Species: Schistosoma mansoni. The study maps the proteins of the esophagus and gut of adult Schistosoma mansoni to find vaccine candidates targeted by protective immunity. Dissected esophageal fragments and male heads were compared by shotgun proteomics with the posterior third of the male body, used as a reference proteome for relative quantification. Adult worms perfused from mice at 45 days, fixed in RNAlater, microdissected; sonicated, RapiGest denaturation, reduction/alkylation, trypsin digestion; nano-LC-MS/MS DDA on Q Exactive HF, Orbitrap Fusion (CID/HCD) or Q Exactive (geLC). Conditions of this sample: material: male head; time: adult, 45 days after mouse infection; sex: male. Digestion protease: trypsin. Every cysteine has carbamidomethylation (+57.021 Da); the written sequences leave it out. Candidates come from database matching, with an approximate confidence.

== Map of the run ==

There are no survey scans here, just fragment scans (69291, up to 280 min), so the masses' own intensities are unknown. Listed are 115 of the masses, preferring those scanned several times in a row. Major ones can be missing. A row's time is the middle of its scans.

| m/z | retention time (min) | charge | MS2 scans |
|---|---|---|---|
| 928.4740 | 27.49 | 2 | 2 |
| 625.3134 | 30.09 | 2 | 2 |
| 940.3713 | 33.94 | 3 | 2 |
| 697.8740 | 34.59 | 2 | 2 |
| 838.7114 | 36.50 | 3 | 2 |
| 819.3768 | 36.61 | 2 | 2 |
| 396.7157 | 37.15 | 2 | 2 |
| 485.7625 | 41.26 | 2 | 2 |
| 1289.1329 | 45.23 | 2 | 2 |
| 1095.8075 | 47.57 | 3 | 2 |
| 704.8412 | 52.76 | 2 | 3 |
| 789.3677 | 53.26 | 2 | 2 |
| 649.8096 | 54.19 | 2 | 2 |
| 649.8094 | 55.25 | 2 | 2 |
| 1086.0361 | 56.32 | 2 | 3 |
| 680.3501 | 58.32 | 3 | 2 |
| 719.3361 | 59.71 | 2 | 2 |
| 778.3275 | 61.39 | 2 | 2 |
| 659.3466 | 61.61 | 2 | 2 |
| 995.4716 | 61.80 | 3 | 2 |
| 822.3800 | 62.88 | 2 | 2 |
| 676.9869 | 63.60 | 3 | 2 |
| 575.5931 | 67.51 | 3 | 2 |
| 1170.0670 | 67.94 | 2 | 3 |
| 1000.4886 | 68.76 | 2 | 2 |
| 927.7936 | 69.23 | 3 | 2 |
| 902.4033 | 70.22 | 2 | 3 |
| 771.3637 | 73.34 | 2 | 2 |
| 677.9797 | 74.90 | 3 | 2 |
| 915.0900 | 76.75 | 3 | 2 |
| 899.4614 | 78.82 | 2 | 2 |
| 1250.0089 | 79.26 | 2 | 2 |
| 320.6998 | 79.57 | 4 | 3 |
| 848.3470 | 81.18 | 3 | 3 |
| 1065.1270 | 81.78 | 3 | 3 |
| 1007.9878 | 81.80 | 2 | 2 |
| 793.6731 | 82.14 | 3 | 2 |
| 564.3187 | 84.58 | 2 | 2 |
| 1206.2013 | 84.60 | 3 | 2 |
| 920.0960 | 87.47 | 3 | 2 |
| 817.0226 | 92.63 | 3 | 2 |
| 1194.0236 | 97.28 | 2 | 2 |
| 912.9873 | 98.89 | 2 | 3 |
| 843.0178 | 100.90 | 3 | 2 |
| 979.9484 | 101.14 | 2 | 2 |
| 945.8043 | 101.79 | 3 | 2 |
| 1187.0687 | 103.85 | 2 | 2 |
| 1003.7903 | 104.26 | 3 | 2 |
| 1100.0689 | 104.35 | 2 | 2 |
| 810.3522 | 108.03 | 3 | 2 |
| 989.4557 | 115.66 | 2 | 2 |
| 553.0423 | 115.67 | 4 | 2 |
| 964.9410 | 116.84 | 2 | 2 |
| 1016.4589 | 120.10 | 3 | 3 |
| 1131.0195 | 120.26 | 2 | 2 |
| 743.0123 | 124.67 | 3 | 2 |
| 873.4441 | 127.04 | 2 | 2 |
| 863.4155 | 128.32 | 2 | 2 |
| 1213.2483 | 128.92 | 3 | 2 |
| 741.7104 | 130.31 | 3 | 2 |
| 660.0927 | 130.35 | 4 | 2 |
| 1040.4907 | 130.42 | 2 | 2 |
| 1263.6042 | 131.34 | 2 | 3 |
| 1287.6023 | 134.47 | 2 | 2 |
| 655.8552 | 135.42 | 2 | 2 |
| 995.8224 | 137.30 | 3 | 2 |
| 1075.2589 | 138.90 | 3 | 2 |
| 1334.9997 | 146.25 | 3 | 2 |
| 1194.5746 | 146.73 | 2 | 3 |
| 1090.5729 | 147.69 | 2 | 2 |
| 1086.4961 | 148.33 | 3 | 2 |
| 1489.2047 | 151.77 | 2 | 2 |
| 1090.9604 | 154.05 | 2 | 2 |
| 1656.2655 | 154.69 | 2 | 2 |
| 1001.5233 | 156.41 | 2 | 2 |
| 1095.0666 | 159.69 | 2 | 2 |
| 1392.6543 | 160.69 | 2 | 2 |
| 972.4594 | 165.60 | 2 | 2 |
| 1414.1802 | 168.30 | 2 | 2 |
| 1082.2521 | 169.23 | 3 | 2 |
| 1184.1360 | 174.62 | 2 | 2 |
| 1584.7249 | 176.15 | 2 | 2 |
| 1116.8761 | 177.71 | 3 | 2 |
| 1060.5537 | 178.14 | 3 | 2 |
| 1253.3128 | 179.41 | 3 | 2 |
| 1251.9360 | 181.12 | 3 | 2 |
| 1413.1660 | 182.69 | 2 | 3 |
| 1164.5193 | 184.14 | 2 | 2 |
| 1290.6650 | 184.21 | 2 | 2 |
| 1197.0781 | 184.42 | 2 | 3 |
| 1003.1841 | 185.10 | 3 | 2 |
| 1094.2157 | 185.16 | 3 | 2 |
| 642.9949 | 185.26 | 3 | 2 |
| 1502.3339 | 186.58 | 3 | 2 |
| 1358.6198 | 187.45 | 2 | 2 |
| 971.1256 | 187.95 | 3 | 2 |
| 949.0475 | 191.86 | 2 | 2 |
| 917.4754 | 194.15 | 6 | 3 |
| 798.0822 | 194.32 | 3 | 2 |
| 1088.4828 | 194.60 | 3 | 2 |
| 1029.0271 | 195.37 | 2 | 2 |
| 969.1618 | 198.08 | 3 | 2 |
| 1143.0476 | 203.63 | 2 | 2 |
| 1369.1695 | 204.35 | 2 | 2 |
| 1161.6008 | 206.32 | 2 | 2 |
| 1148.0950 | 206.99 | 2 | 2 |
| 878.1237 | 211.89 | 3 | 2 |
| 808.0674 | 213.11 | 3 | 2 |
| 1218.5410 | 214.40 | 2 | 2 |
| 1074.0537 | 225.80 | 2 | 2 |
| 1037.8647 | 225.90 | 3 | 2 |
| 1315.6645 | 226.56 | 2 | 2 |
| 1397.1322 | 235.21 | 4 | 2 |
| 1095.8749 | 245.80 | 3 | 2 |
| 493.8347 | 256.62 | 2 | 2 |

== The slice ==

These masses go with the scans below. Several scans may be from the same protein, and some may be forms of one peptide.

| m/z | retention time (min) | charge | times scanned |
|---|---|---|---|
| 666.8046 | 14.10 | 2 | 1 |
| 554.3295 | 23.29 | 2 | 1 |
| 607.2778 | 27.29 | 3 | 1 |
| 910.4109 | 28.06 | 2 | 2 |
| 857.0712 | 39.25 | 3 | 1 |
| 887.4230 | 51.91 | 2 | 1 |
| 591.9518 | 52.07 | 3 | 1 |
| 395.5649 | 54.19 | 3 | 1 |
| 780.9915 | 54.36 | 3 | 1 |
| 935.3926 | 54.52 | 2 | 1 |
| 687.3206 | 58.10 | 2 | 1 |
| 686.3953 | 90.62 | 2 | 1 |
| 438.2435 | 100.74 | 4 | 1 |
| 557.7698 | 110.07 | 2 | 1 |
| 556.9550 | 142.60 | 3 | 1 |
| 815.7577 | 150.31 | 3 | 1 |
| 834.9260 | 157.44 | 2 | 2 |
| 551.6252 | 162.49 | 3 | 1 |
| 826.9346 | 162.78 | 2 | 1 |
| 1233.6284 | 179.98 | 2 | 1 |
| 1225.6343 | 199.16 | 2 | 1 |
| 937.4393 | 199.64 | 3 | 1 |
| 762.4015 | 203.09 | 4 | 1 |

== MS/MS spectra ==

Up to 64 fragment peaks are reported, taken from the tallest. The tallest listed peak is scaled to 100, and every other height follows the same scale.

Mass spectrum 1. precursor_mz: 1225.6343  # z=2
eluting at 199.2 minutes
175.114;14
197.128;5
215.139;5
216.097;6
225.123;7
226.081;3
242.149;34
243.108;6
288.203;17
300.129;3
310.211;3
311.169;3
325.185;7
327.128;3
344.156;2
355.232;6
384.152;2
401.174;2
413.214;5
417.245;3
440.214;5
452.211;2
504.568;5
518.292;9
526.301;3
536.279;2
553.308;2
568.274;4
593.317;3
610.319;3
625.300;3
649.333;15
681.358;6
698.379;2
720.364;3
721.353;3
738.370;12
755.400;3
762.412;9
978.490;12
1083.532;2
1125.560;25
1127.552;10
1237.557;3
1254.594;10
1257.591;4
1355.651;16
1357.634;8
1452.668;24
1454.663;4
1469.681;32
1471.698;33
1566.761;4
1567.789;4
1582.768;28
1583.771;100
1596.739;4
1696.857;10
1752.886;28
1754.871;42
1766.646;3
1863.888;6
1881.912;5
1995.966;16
Proposed peptides:
#1 IQLTNQGIINTEFSEIMTELR (almost certain, 99%)
Assignments: 288.203 -> y2, 417.245 -> y3, 518.292 -> y4, 649.333 -> y5, 762.412 -> y6, 978.490 -> y8, 1125.560 -> y9, 1254.594 -> y10, 1355.651 -> y11, 1469.681 -> y12, 1582.768 -> y13, 1752.886 -> y15, 242.149 -> b2, 355.232 -> b3, 698.379 -> b6, 755.400 -> b7, 1237.557 -> y10-NH3, 1452.668 -> y12-NH3, 1863.888 -> y16-NH3, 225.123 -> b2-NH3, 553.308 -> b5-NH3, 681.358 -> b6-NH3, 738.370 -> b7-NH3, 197.128 -> internal LT-H2O, 215.139 -> internal LT, 216.097 -> internal TN, 243.108 -> internal NQ, 300.129 -> internal NQG, 344.156 -> internal TNQ, 401.174 -> internal TNQG, 413.214 -> internal NQGI

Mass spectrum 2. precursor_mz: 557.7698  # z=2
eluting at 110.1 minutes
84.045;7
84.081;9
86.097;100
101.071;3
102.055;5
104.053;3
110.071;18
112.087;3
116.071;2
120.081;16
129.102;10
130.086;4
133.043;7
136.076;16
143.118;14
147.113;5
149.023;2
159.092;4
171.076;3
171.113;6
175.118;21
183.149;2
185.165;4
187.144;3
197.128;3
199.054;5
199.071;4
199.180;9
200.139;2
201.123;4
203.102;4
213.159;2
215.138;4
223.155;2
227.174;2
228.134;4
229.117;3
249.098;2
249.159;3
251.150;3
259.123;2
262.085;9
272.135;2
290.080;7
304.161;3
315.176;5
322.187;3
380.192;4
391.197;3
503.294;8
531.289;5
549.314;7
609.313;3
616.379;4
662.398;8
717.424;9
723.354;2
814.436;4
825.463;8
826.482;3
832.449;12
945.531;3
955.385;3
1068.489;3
Proposed peptides:
#1 CEYLNLFR (almost certain, 99%)
Assignments: 175.118 -> y1, 322.187 -> y2, 549.314 -> y4, 662.398 -> y5, 825.463 -> y6, 290.080 -> b2, 133.043 -> a1, 262.085 -> a2, 200.139 -> internal LN-CO, 228.134 -> internal LN, 391.197 -> internal YLN, 84.045 -> imm E-H2O, 86.097 -> imm L/I, 102.055 -> imm E, 112.087 -> imm R-NH3, 120.081 -> imm F, 136.076 -> imm Y
Probable co-eluting peptide: GLIDTITLNR/2 at m/z 558.32, with 171.113 -> b2, 503.294 -> y4, 616.379 -> y5, 717.424 -> y6, 832.449 -> y7, 945.531 -> y8

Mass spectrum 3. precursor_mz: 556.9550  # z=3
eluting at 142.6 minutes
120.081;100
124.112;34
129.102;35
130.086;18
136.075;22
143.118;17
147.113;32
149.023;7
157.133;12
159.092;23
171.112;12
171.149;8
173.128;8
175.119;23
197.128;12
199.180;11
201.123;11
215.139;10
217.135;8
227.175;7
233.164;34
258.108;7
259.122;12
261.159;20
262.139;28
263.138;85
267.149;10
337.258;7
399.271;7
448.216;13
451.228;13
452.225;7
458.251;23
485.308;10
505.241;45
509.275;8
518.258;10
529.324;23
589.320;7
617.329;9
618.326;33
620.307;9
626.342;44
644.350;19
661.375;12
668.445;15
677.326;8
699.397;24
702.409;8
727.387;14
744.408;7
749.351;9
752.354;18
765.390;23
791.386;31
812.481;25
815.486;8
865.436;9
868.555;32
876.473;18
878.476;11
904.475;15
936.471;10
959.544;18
Proposed peptides:
#1 RPFGVSM(+15.99)LFIGWDK (almost certain, 99%)
Assignments: 147.113 -> y1, 262.139 -> y2, 448.216 -> y3, 505.241 -> y4, 618.326 -> y5, 765.390 -> y6, 878.476 -> y7, 458.251 -> b4, 644.350 -> b6, 791.386 -> b7, 904.475 -> b8, 129.102 -> y1-H2O, 130.086 -> y1-NH3, 626.342 -> b6-H2O, 727.387 -> b7-CH4SO, 876.473 -> a8, 120.081 -> imm F, 159.092 -> imm W

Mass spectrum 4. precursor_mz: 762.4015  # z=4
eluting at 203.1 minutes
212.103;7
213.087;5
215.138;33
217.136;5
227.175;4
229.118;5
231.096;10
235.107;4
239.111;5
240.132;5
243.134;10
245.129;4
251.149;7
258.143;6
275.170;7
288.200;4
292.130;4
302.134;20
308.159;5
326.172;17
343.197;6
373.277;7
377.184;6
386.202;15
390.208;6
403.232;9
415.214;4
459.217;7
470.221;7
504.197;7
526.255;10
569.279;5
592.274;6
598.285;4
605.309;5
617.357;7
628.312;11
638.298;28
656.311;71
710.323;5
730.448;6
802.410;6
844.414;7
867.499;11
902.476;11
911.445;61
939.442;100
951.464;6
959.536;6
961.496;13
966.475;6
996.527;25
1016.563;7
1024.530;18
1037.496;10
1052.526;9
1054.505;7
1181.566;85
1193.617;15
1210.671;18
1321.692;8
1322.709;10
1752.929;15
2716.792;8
Proposed peptides:
#1 RPNSNSPWLEITEAIQTIEHITIQQK (almost certain, 99%)
Assignments: 275.170 -> y2, 403.232 -> y3, 617.357 -> y5, 730.448 -> y6, 867.499 -> y7, 1210.671 -> y10, 1752.929 -> y15, 569.279 -> b5, 656.311 -> b6, 377.184 -> b7^2+, 939.442 -> b8, 470.221 -> b8^2+, 1052.526 -> b9, 1181.566 -> b10, 1322.709 -> b23^2+, 258.143 -> y2-NH3, 386.202 -> y3-NH3, 1321.692 -> y11-NH3, 638.298 -> b6-H2O, 628.312 -> a6, 911.445 -> a8, 1024.530 -> a9, 212.103 -> internal PN, 213.087 -> internal TE-H2O, 215.138 -> internal IT, 231.096 -> internal TE, 243.134 -> internal LE, 251.149 -> internal HI, 302.134 -> internal TEA, 343.197 -> internal IQT, 415.214 -> internal ITEA

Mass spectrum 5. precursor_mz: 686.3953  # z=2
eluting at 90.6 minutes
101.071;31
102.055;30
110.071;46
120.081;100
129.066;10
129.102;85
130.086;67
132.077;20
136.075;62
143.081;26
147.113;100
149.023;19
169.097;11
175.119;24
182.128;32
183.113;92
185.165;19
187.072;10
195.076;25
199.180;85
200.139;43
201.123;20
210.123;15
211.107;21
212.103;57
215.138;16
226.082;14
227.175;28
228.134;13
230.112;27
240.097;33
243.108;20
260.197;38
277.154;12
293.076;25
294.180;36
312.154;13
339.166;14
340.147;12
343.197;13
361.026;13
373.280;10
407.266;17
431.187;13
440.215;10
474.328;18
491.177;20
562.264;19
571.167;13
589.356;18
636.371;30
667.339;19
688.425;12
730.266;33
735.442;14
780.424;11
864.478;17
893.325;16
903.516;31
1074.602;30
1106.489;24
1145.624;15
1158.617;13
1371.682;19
Proposed peptides:
#1 LINQSQVDTLIK (almost certain, 99%)
Assignments: 147.113 -> y1, 260.197 -> y2, 373.280 -> y3, 474.328 -> y4, 589.356 -> y5, 688.425 -> y6, 903.516 -> y8, 1145.624 -> y10, 227.175 -> b2, 129.102 -> y1-H2O, 130.086 -> y1-NH3, 667.339 -> b6-NH3, 199.180 -> a2, 101.071 -> imm Q

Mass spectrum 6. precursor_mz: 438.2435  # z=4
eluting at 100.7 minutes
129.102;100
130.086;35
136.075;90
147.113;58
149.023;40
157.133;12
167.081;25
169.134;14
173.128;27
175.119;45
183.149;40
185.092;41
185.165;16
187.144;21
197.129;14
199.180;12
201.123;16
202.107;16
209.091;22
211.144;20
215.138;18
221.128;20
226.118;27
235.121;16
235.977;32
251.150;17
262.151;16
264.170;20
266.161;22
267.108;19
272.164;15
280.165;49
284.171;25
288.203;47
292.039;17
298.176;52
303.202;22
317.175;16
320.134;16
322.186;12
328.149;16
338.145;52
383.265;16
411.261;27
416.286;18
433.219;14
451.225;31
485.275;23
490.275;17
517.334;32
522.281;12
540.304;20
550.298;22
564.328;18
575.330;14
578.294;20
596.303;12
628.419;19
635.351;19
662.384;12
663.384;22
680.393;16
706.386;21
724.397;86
Proposed peptides:
#1 PSILELMNKPTELHK (almost certain, 99%)
Assignments: 147.113 -> y1, 284.171 -> y2, 724.397 -> y6, 185.092 -> b2, 298.176 -> b3, 411.261 -> b4, 540.304 -> b5, 129.102 -> y1-H2O, 130.086 -> y1-NH3, 266.161 -> y2-H2O, 706.386 -> y6-H2O, 167.081 -> b2-H2O, 280.165 -> b3-H2O, 383.265 -> a4, 328.149 -> internal PTE, 578.294 -> internal PTELH

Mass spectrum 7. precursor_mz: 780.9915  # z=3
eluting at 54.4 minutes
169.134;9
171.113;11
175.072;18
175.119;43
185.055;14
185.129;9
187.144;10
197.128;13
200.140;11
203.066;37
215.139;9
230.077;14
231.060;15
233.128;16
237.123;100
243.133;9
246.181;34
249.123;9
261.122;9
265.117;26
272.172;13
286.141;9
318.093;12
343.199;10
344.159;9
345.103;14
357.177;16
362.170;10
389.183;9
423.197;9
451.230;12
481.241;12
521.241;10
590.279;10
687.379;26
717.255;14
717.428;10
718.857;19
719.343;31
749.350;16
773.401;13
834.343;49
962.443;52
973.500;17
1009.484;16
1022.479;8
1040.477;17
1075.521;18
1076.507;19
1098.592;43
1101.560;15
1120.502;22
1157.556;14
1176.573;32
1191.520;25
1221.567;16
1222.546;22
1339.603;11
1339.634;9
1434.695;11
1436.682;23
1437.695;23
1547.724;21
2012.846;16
Proposed peptides:
#1 SDDDNDDQPYTIKDENDDVK (almost certain, 99%)
Assignments: 246.181 -> y2, 590.279 -> y5, 834.343 -> y7, 962.443 -> y8, 1075.521 -> y9, 1176.573 -> y10, 1339.634 -> y11, 1436.682 -> y12, 718.857 -> y12^2+, 203.066 -> b2, 318.093 -> b3, 343.199 -> y3-H2O, 1547.724 -> y13-NH3, 185.055 -> b2-H2O, 175.072 -> a2, 344.159 -> internal PYT-H2O, 345.103 -> internal DDN, 362.170 -> internal PYT, 389.183 -> internal QPY, 1437.695 -> y12 isotope

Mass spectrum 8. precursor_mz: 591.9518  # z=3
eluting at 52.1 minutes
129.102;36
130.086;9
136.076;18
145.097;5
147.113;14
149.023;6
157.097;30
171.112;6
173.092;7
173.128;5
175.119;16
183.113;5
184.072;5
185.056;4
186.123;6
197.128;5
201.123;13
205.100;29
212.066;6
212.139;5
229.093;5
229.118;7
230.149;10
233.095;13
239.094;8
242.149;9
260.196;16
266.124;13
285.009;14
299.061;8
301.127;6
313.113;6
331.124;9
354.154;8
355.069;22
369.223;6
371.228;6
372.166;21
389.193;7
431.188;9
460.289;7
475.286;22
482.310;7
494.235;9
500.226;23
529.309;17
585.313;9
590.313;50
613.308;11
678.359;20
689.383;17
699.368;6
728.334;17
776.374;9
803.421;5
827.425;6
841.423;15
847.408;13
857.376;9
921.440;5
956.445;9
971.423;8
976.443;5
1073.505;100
Proposed peptides:
#1 AYHQLDENNVDSQLK (almost certain, 99%)
Assignments: 147.113 -> y1, 260.196 -> y2, 475.286 -> y4, 590.313 -> y5, 689.383 -> y6, 803.421 -> y7, 372.166 -> b3, 500.226 -> b4, 613.308 -> b5, 728.334 -> b6, 857.376 -> b7, 971.423 -> b8, 129.102 -> y1-H2O, 130.086 -> y1-NH3, 371.228 -> y3-NH3, 354.154 -> b3-H2O, 585.313 -> a5, 313.113 -> internal DSQ-H2O, 331.124 -> internal DSQ, 494.235 -> internal HQLD, 136.076 -> imm Y

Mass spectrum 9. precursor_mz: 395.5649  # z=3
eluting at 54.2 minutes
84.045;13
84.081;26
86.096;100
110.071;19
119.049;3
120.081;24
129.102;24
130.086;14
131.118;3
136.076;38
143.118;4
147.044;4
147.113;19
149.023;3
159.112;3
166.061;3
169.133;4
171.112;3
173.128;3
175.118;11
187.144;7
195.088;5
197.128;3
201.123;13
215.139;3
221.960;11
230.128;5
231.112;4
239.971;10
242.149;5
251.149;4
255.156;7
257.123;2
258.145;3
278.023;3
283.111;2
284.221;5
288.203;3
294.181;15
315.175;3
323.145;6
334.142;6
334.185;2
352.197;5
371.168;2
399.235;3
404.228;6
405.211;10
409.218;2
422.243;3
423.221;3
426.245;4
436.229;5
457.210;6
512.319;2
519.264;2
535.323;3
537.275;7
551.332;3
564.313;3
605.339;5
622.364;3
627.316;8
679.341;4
Proposed peptides:
#1 TIHGQIIQFK (almost certain, 99%)
Assignments: 147.113 -> y1, 294.181 -> y2, 422.243 -> y3, 535.323 -> y4, 215.139 -> b2, 352.197 -> b3, 409.218 -> b4, 537.275 -> b5, 129.102 -> y1-H2O, 130.086 -> y1-NH3, 404.228 -> y3-H2O, 405.211 -> y3-NH3, 197.128 -> b2-H2O, 334.185 -> b3-H2O, 519.264 -> b5-H2O, 187.144 -> a2, 195.088 -> internal HG, 242.149 -> internal QI, 251.149 -> internal IH, 323.145 -> internal HGQ, 436.229 -> internal IHGQ, 84.045 -> imm Q-NH3, 84.081 -> imm K-NH3, 86.096 -> imm L/I, 110.071 -> imm H, 120.081 -> imm F

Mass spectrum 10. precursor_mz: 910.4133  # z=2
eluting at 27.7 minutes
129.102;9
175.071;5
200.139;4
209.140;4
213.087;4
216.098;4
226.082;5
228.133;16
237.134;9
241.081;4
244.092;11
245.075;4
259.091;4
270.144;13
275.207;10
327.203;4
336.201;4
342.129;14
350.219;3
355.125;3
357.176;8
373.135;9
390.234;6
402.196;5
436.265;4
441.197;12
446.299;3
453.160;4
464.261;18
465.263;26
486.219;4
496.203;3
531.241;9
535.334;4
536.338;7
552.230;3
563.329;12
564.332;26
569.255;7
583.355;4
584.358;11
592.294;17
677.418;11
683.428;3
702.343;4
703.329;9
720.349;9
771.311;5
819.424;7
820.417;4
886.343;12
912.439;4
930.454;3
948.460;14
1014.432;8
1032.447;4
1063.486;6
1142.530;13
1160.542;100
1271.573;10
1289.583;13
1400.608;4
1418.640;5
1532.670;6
Proposed peptides:
#1 SSLNEEPDEVQSDDKK (almost certain, 99%)
Assignments: 275.207 -> y2, 390.234 -> y3, 592.294 -> y5, 720.349 -> y6, 819.424 -> y7, 948.460 -> y8, 1063.486 -> y9, 1160.542 -> y10, 1289.583 -> y11, 1418.640 -> y12, 1532.670 -> y13, 175.071 -> b2, 402.196 -> b4, 531.241 -> b5, 129.102 -> y1-H2O, 702.343 -> y6-H2O, 703.329 -> y6-NH3, 930.454 -> y8-H2O, 1142.530 -> y10-H2O, 1271.573 -> y11-H2O, 1400.608 -> y12-H2O, 270.144 -> b3-H2O, 200.139 -> internal LN-CO, 213.087 -> internal PD, 216.098 -> internal QS, 226.082 -> internal NE-H2O, 228.133 -> internal LN, 241.081 -> internal EE-H2O, 244.092 -> internal NE, 245.075 -> internal DE, 259.091 -> internal EE, 342.129 -> internal EPD, 355.125 -> internal NEE-H2O, 357.176 -> internal LNE, 373.135 -> internal NEE, 441.197 -> internal PDEV, 486.219 -> internal LNEE, 569.255 -> internal PDEVQ

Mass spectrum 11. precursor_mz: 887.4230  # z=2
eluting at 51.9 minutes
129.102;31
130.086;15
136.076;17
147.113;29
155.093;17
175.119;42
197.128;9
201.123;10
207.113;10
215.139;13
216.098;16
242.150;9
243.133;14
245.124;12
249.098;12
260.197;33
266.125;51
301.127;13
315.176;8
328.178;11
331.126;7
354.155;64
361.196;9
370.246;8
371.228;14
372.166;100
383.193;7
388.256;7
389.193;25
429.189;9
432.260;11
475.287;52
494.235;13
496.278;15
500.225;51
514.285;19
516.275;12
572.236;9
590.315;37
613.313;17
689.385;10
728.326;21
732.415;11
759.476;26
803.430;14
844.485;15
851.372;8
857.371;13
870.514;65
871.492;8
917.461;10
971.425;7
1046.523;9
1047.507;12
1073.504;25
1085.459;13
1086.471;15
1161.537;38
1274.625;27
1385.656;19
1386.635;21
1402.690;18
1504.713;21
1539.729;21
Same neutral mass as scan 8, at another charge and at about the same time. Recurring here: that scan's b7, b8, y1, y2, y4, y5, y6 and y7.
Proposed peptides:
#1 AYHQLDENNVDSQLK (almost certain, 99%)
Assignments: 147.113 -> y1, 260.197 -> y2, 388.256 -> y3, 475.287 -> y4, 590.315 -> y5, 689.385 -> y6, 803.430 -> y7, 917.461 -> y8, 1046.523 -> y9, 1161.537 -> y10, 1274.625 -> y11, 1402.690 -> y12, 1539.729 -> y13, 372.166 -> b3, 500.225 -> b4, 613.313 -> b5, 728.326 -> b6, 857.371 -> b7, 429.189 -> b7^2+, 971.425 -> b8, 1085.459 -> b9, 129.102 -> y1-H2O, 130.086 -> y1-NH3, 370.246 -> y3-H2O, 371.228 -> y3-NH3, 1385.656 -> y12-NH3, 354.155 -> b3-H2O, 207.113 -> a2, 216.098 -> internal SQ, 242.150 -> internal QL, 266.125 -> internal HQ, 301.127 -> internal YH, 331.126 -> internal DSQ, 494.235 -> internal HQLD, 136.076 -> imm Y, 1086.471 -> b9 isotope

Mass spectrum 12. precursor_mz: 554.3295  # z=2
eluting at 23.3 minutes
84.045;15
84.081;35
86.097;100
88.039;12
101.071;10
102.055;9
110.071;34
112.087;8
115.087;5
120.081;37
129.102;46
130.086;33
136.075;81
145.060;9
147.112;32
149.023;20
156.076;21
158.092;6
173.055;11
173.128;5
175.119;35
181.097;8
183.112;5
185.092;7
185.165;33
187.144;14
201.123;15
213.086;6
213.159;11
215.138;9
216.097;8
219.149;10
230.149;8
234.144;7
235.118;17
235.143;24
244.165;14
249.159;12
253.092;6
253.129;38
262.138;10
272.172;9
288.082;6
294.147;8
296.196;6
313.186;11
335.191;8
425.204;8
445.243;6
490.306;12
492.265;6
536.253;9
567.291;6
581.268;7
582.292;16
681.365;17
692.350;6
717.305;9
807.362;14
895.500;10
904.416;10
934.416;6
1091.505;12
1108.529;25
Proposed peptides:
#1 VITIVHSNPK (almost certain, 99%)
Assignments: 147.112 -> y1, 244.165 -> y2, 445.243 -> y4, 582.292 -> y5, 681.365 -> y6, 895.500 -> y8, 213.159 -> b2, 129.102 -> y1-H2O, 130.086 -> y1-NH3, 296.196 -> b3-H2O, 185.165 -> a2, 84.081 -> imm K-NH3, 86.097 -> imm L/I, 110.071 -> imm H

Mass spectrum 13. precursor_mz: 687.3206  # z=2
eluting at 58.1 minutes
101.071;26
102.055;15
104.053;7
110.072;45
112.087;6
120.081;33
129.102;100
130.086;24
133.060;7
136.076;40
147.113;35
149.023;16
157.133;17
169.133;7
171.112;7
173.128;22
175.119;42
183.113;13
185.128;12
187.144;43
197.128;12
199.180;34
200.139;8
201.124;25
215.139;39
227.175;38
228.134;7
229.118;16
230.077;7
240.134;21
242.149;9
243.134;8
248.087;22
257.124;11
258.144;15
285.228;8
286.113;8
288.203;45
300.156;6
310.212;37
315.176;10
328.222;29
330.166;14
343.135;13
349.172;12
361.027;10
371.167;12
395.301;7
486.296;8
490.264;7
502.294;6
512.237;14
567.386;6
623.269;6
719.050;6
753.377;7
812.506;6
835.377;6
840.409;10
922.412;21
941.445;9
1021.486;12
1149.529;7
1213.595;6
Proposed peptides:
#1 NGNFTSLQYSDK (almost certain, 99%)
Assignments: 147.113 -> y1, 349.172 -> y3, 512.237 -> y4, 753.377 -> y6, 840.409 -> y7, 286.113 -> b3, 129.102 -> y1-H2O, 130.086 -> y1-NH3, 623.269 -> y5-NH3, 101.071 -> imm Q, 120.081 -> imm F, 136.076 -> imm Y

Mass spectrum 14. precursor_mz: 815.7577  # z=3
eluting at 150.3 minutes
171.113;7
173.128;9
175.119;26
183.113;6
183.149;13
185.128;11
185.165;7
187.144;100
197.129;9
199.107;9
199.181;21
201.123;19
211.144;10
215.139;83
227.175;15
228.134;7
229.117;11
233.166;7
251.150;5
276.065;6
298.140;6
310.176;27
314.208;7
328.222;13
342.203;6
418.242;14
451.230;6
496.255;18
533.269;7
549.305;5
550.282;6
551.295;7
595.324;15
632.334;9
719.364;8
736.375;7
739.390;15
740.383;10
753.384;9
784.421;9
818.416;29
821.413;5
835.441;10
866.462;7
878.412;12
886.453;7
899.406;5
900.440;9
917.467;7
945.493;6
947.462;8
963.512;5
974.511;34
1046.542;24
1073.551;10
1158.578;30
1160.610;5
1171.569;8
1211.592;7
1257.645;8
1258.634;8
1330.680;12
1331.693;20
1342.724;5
Proposed peptides:
#1 TLILDCTANLGNLHQSVVWYK (highly likely, 90%)
Assignments: 310.176 -> y2, 496.255 -> y3, 595.324 -> y4, 1046.542 -> y8, 1330.680 -> y11, 215.139 -> b2, 328.222 -> b3, 197.129 -> b2-H2O, 917.467 -> b17-NH3^2+, 187.144 -> a2, 342.203 -> internal ILD

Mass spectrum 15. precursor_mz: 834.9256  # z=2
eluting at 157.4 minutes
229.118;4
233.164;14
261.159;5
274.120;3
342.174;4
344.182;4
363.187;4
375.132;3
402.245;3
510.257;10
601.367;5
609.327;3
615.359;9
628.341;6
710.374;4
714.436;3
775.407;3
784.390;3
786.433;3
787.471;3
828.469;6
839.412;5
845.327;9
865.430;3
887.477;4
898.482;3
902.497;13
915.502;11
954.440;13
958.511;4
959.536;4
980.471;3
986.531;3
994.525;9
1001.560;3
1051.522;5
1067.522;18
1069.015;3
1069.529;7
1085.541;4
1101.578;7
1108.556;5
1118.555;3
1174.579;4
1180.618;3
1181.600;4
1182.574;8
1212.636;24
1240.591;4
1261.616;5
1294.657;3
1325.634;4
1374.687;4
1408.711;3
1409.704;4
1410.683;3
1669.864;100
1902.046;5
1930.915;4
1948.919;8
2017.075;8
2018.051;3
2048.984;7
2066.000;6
Proposed peptides:
#1 FINNLLDETVFSEK (almost certain, 99%)
Assignments: 363.187 -> y3, 510.257 -> y4, 609.327 -> y5, 710.374 -> y6, 839.412 -> y7, 954.440 -> y8, 1067.522 -> y9, 1180.618 -> y10, 1294.657 -> y11, 1408.711 -> y12, 261.159 -> b2, 233.164 -> a2, 1409.704 -> y12 isotope

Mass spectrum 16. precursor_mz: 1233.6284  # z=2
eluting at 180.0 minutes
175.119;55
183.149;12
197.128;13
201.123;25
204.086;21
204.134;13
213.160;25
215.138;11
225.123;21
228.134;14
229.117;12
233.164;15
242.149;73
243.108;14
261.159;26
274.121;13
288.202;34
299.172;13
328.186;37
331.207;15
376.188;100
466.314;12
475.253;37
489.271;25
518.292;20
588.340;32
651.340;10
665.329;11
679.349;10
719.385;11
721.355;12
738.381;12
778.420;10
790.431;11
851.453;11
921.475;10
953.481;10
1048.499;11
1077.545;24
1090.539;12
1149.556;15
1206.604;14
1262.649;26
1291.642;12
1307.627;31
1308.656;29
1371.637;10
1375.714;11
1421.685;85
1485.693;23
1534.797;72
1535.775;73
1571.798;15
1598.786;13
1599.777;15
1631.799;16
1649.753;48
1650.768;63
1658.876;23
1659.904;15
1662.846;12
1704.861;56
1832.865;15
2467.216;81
Against scan 1, the neutral mass is about 15.99 Da heavier. The peaks in common include scan 1's b2, y2 and y4. Moved by the same mass: that scan's y5 to 665.329, y11 to 1371.637, y12 to 1485.693, y13 to 1598.786.
Proposed peptides:
#1 IQLTNQGIINTEFSEIM(+15.99)TELR (highly likely, 90%)
Assignments: 175.119 -> y1, 288.202 -> y2, 518.292 -> y4, 665.329 -> y5, 778.420 -> y6, 1371.637 -> y11, 1485.693 -> y12, 1598.786 -> y13, 242.149 -> b2, 1206.604 -> y10-CH4SO, 1421.685 -> y12-CH4SO, 225.123 -> b2-NH3, 738.381 -> b7-NH3, 851.453 -> b8-NH3, 1308.656 -> b12-NH3, 1599.777 -> y13 isotope
Probable co-eluting peptide: LFDLVVMPGGMGGSNAMASSELVGK/2 at m/z 1234.11, with 204.134 -> y2, 261.159 -> b2, 376.188 -> b3, 489.271 -> b4, 588.340 -> b5, 790.431 -> y8, 921.475 -> y9, 1307.627 -> y14, 1649.753 -> y18

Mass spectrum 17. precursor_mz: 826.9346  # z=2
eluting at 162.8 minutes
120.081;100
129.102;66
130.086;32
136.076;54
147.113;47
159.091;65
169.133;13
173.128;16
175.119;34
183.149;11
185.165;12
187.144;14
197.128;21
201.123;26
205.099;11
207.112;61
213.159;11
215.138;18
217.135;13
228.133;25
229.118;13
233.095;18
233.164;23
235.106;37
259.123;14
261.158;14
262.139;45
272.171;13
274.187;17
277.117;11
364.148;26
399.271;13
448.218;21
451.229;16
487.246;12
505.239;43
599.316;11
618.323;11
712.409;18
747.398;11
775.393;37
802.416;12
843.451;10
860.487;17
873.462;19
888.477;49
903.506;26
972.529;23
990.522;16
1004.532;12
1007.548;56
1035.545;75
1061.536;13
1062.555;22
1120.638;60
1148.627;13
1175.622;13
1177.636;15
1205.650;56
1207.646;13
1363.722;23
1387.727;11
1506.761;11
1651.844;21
Against scan 3, the neutral mass is about 15.99 Da lighter. Recurring here: that scan's y1, y2, y3, y4 and y5. Moved by the same mass: that scan's b7 to 775.393, b8 to 888.477.
Proposed peptides:
#1 RPFGVSMLFIGWDK (almost certain, 99%)
Assignments: 147.113 -> y1, 262.139 -> y2, 448.218 -> y3, 505.239 -> y4, 618.323 -> y5, 775.393 -> b7, 888.477 -> b8, 1035.545 -> b9, 1148.627 -> b10, 1205.650 -> b11, 1506.761 -> b13, 129.102 -> y1-H2O, 130.086 -> y1-NH3, 747.398 -> a7, 1007.548 -> a9, 1120.638 -> a10, 120.081 -> imm F, 159.091 -> imm W

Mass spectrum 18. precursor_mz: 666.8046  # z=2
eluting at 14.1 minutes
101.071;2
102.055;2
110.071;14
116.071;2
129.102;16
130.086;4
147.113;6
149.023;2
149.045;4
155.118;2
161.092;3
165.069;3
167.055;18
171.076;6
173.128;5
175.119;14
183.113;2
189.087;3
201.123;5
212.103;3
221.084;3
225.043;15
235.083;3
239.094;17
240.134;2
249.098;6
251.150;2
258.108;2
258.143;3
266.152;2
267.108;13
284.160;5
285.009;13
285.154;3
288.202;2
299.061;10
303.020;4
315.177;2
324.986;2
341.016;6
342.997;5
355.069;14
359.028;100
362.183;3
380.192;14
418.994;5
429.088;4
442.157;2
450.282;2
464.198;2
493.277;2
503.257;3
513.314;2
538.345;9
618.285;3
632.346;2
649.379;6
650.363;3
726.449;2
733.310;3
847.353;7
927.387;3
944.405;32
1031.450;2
Proposed peptides:
#1 LSTSPNDDNNQK (almost certain, 99%)
Assignments: 147.113 -> y1, 503.257 -> y4, 618.285 -> y5, 733.310 -> y6, 847.353 -> y7, 201.123 -> b2, 129.102 -> y1-H2O, 130.086 -> y1-NH3, 258.143 -> y2-NH3, 464.198 -> y8-NH3^2+, 183.113 -> b2-H2O, 284.160 -> b3-H2O, 173.128 -> a2, 101.071 -> imm Q

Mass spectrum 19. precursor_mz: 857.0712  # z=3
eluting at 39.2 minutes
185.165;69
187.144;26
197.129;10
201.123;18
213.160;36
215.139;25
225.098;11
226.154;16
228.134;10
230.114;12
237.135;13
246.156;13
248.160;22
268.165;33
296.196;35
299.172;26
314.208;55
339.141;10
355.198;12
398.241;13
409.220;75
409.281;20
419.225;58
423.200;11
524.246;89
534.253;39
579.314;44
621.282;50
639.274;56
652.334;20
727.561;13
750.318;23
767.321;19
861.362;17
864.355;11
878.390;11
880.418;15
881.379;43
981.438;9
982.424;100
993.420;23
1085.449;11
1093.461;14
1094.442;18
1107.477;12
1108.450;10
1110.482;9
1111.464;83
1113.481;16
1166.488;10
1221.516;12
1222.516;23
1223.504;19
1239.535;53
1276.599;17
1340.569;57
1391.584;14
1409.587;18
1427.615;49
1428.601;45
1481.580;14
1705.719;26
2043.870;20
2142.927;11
Against scan 12, the neutral mass is about 1461.55 Da heavier. Recurring here: that scan's b2. Shifted by that mass: that scan's y2 to 1705.719 (y15 here), y5 to 2043.870 (y18 here), y6 to 2142.927 (y19 here).
Proposed peptides:
#1 VITIVHSNPKDEENDQESDGNTK (almost certain, 99%)
Assignments: 248.160 -> y2, 419.225 -> y4, 534.253 -> y5, 621.282 -> y6, 750.318 -> y7, 878.390 -> y8, 993.420 -> y9, 1107.477 -> y10, 1705.719 -> y15, 2043.870 -> y18, 2142.927 -> y19, 213.160 -> b2, 314.208 -> b3, 861.362 -> y8-NH3, 296.196 -> b3-H2O, 409.281 -> b4-H2O, 185.165 -> a2, 339.141 -> internal HSN

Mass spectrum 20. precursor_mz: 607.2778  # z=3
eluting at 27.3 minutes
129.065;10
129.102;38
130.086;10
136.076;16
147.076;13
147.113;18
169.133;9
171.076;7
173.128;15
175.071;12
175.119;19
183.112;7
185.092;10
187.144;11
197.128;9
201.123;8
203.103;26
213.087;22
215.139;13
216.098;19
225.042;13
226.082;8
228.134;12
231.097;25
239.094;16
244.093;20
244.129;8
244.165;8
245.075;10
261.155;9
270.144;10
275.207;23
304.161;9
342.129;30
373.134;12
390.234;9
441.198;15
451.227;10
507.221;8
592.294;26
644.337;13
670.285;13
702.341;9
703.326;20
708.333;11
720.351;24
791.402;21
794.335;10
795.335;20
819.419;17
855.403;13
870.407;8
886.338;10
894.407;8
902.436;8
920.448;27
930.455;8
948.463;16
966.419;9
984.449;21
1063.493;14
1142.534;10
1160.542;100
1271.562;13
Same neutral mass as scan 10, in a different charge state and at about the same time. The peaks in common include that scan's y2, y3, y5, y6, y7, y8, y9 and y10.
Proposed peptides:
#1 SSLNEEPDEVQSDDKK (almost certain, 99%)
Assignments: 147.113 -> y1, 275.207 -> y2, 390.234 -> y3, 592.294 -> y5, 720.351 -> y6, 819.419 -> y7, 948.463 -> y8, 1063.493 -> y9, 1160.542 -> y10, 175.071 -> b2, 129.102 -> y1-H2O, 130.086 -> y1-NH3, 244.129 -> y4-H2O^2+, 702.341 -> y6-H2O, 703.326 -> y6-NH3, 930.455 -> y8-H2O, 1142.534 -> y10-H2O, 1271.562 -> y11-H2O, 270.144 -> b3-H2O, 147.076 -> a2, 342.129 -> internal EPD, 373.134 -> internal NEE, 441.198 -> internal PDEV

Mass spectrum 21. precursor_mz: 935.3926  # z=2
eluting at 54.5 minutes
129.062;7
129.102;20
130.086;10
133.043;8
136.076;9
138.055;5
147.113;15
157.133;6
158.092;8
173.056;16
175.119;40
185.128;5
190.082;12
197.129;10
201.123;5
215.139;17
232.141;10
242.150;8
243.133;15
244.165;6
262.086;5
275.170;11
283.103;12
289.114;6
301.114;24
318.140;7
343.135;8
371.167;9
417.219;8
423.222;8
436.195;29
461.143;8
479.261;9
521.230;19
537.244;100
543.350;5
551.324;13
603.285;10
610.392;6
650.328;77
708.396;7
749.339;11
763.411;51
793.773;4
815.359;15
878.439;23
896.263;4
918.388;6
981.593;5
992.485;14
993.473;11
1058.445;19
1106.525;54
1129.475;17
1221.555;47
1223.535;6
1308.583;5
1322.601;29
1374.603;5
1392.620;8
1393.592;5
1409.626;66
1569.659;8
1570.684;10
Proposed peptides:
#1 DGQCSTDNNDIITCTR (almost certain, 99%)
Assignments: 175.119 -> y1, 436.195 -> y3, 537.244 -> y4, 650.328 -> y5, 763.411 -> y6, 878.439 -> y7, 992.485 -> y8, 1106.525 -> y9, 1221.555 -> y10, 1322.601 -> y11, 1409.626 -> y12, 1569.659 -> y13, 173.056 -> b2, 301.114 -> b3, 461.143 -> b4, 158.092 -> y1-NH3, 283.103 -> b3-H2O, 197.129 -> internal IT-H2O, 215.139 -> internal IT, 262.086 -> internal TC, 133.043 -> imm C(cam)

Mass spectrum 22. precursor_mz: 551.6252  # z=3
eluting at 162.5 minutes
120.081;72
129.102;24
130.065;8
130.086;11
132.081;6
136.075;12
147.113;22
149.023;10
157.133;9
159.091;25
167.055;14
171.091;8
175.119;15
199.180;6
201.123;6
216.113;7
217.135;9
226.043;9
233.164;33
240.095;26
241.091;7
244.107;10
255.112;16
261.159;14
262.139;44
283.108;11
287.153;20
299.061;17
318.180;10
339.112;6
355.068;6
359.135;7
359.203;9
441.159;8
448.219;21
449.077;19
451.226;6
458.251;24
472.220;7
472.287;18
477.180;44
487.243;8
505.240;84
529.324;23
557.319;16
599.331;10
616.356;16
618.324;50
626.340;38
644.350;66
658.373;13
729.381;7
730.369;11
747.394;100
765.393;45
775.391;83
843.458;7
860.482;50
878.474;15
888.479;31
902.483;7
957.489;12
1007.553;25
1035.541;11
The same neutral mass as scan 17, at another charge and at about the same time. Shared peaks include scan 17's b7, b8, b9, y1, y2, y3, y4 and y5.
Proposed peptides:
#1 RPFGVSMLFIGWDK (almost certain, 99%)
Assignments: 147.113 -> y1, 262.139 -> y2, 448.219 -> y3, 505.240 -> y4, 618.324 -> y5, 765.393 -> y6, 878.474 -> y7, 458.251 -> b4, 557.319 -> b5, 644.350 -> b6, 775.391 -> b7, 888.479 -> b8, 1035.541 -> b9, 129.102 -> y1-H2O, 130.086 -> y1-NH3, 626.340 -> b6-H2O, 529.324 -> a5, 616.356 -> a6, 747.394 -> a7, 860.482 -> a8, 1007.553 -> a9, 216.113 -> internal GW-CO, 233.164 -> internal LF-CO, 244.107 -> internal GW, 261.159 -> internal LF, 318.180 -> internal FIG, 359.135 -> internal GWD, 472.220 -> internal IGWD, 120.081 -> imm F, 159.091 -> imm W

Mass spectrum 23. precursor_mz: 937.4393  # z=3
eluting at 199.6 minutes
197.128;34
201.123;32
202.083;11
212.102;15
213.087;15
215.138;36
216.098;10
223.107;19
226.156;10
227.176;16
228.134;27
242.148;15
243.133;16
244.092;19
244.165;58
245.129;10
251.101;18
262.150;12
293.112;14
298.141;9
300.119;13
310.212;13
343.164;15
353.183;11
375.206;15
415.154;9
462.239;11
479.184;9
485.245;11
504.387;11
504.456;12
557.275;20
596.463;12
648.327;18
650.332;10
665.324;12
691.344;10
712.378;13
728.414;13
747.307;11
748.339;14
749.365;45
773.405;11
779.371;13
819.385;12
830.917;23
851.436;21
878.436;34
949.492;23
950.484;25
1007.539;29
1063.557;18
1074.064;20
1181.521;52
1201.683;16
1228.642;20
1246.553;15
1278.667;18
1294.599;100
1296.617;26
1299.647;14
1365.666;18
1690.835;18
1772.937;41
Proposed peptides:
#1 YELQDVWPDSVDDSVITVTWSMPK (highly likely, 90%)
Assignments: 244.165 -> y2, 375.206 -> y3, 462.239 -> y4, 648.327 -> y5, 749.365 -> y6, 949.492 -> y8, 293.112 -> b2, 748.339 -> b6, 226.156 -> y2-H2O, 223.107 -> y4-NH3^2+

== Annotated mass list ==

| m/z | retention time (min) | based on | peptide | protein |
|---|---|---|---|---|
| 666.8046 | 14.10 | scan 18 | LSTSPNDDNNQK | 200-kDa GPI-anchored surface glycoprotein (A0A3Q0KCT5) |
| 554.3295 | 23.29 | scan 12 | VITIVHSNPK | 200-kDa GPI-anchored surface glycoprotein (A0A3Q0KCT5) |
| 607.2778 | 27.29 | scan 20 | SSLNEEPDEVQSDDKK | 200-kDa GPI-anchored surface glycoprotein (A0A3Q0KCT5) |
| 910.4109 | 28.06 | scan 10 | SSLNEEPDEVQSDDKK | 200-kDa GPI-anchored surface glycoprotein (A0A3Q0KCT5) |
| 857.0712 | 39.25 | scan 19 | VITIVHSNPKDEENDQESDGNTK | 200-kDa GPI-anchored surface glycoprotein (A0A3Q0KCT5) |
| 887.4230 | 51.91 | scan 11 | AYHQLDENNVDSQLK | 200-kDa GPI-anchored surface glycoprotein (A0A3Q0KCT5) |
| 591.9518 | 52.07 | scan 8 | AYHQLDENNVDSQLK | 200-kDa GPI-anchored surface glycoprotein (A0A3Q0KCT5) |
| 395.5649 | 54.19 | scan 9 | TIHGQIIQFK | 200-kDa GPI-anchored surface glycoprotein (A0A3Q0KCT5) |
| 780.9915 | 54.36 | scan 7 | SDDDNDDQPYTIKDENDDVK | 200-kDa GPI-anchored surface glycoprotein (A0A3Q0KCT5) |
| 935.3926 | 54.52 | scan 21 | DGQCSTDNNDIITCTR | 200-kDa GPI-anchored surface glycoprotein (A0A3Q0KCT5) |
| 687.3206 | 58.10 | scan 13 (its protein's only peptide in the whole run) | NGNFTSLQYSDK | Putative recs1 protein (Responsive to centrifugal force and shear stressprotein 1 protein) (A0A3Q0KPN6) (rests on one peptide) |
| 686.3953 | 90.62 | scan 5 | LINQSQVDTLIK | Proteasome subunit alpha type (G4M183) |
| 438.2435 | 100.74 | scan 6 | PSILELMNKPTELHK | 200-kDa GPI-anchored surface glycoprotein (A0A3Q0KCT5) |
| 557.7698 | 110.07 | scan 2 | CEYLNLFR | 200-kDa GPI-anchored surface glycoprotein (A0A3Q0KCT5) |
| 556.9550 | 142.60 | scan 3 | RPFGVSM(+15.99)LFIGWDK | Proteasome subunit alpha type (G4M183) |
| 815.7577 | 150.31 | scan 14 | TLILDCTANLGNLHQSVVWYK | 200-kDa GPI-anchored surface glycoprotein (A0A3Q0KCT5) |
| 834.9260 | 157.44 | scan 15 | FINNLLDETVFSEK | Proteasome subunit alpha type (G4M183) |
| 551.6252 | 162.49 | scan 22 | RPFGVSMLFIGWDK | Proteasome subunit alpha type (G4M183) |
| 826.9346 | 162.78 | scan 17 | RPFGVSMLFIGWDK | Proteasome subunit alpha type (G4M183) |
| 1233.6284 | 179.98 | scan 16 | IQLTNQGIINTEFSEIM(+15.99)TELR | 200-kDa GPI-anchored surface glycoprotein (A0A3Q0KCT5) |
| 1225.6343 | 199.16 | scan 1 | IQLTNQGIINTEFSEIMTELR | 200-kDa GPI-anchored surface glycoprotein (A0A3Q0KCT5) |
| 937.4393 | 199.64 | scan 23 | YELQDVWPDSVDDSVITVTWSMPK | 200-kDa GPI-anchored surface glycoprotein (A0A3Q0KCT5) |
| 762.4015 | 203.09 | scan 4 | RPNSNSPWLEITEAIQTIEHITIQQK | 200-kDa GPI-anchored surface glycoprotein (A0A3Q0KCT5) |

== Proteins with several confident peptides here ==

- Scans 1, 2, 4, 6, 7, 8, 9, 10, 11, 12, 14, 16, 18, 19, 20, 21 and 23: 14 peptides of 200-kDa GPI-anchored surface glycoprotein (A0A3Q0KCT5). These scans cover residues 389-429, 573-596, 640-654, 680-705, 1178-1192, 1245-1264, 1318-1364, 1479-1501 and 1638-1653 of its 1679 residues.
- Scans 3, 5, 15, 17 and 22: 3 peptides of Proteasome subunit alpha type (G4M183). These scans cover residues 51-64, 128-141 and 226-237 of its 247 residues.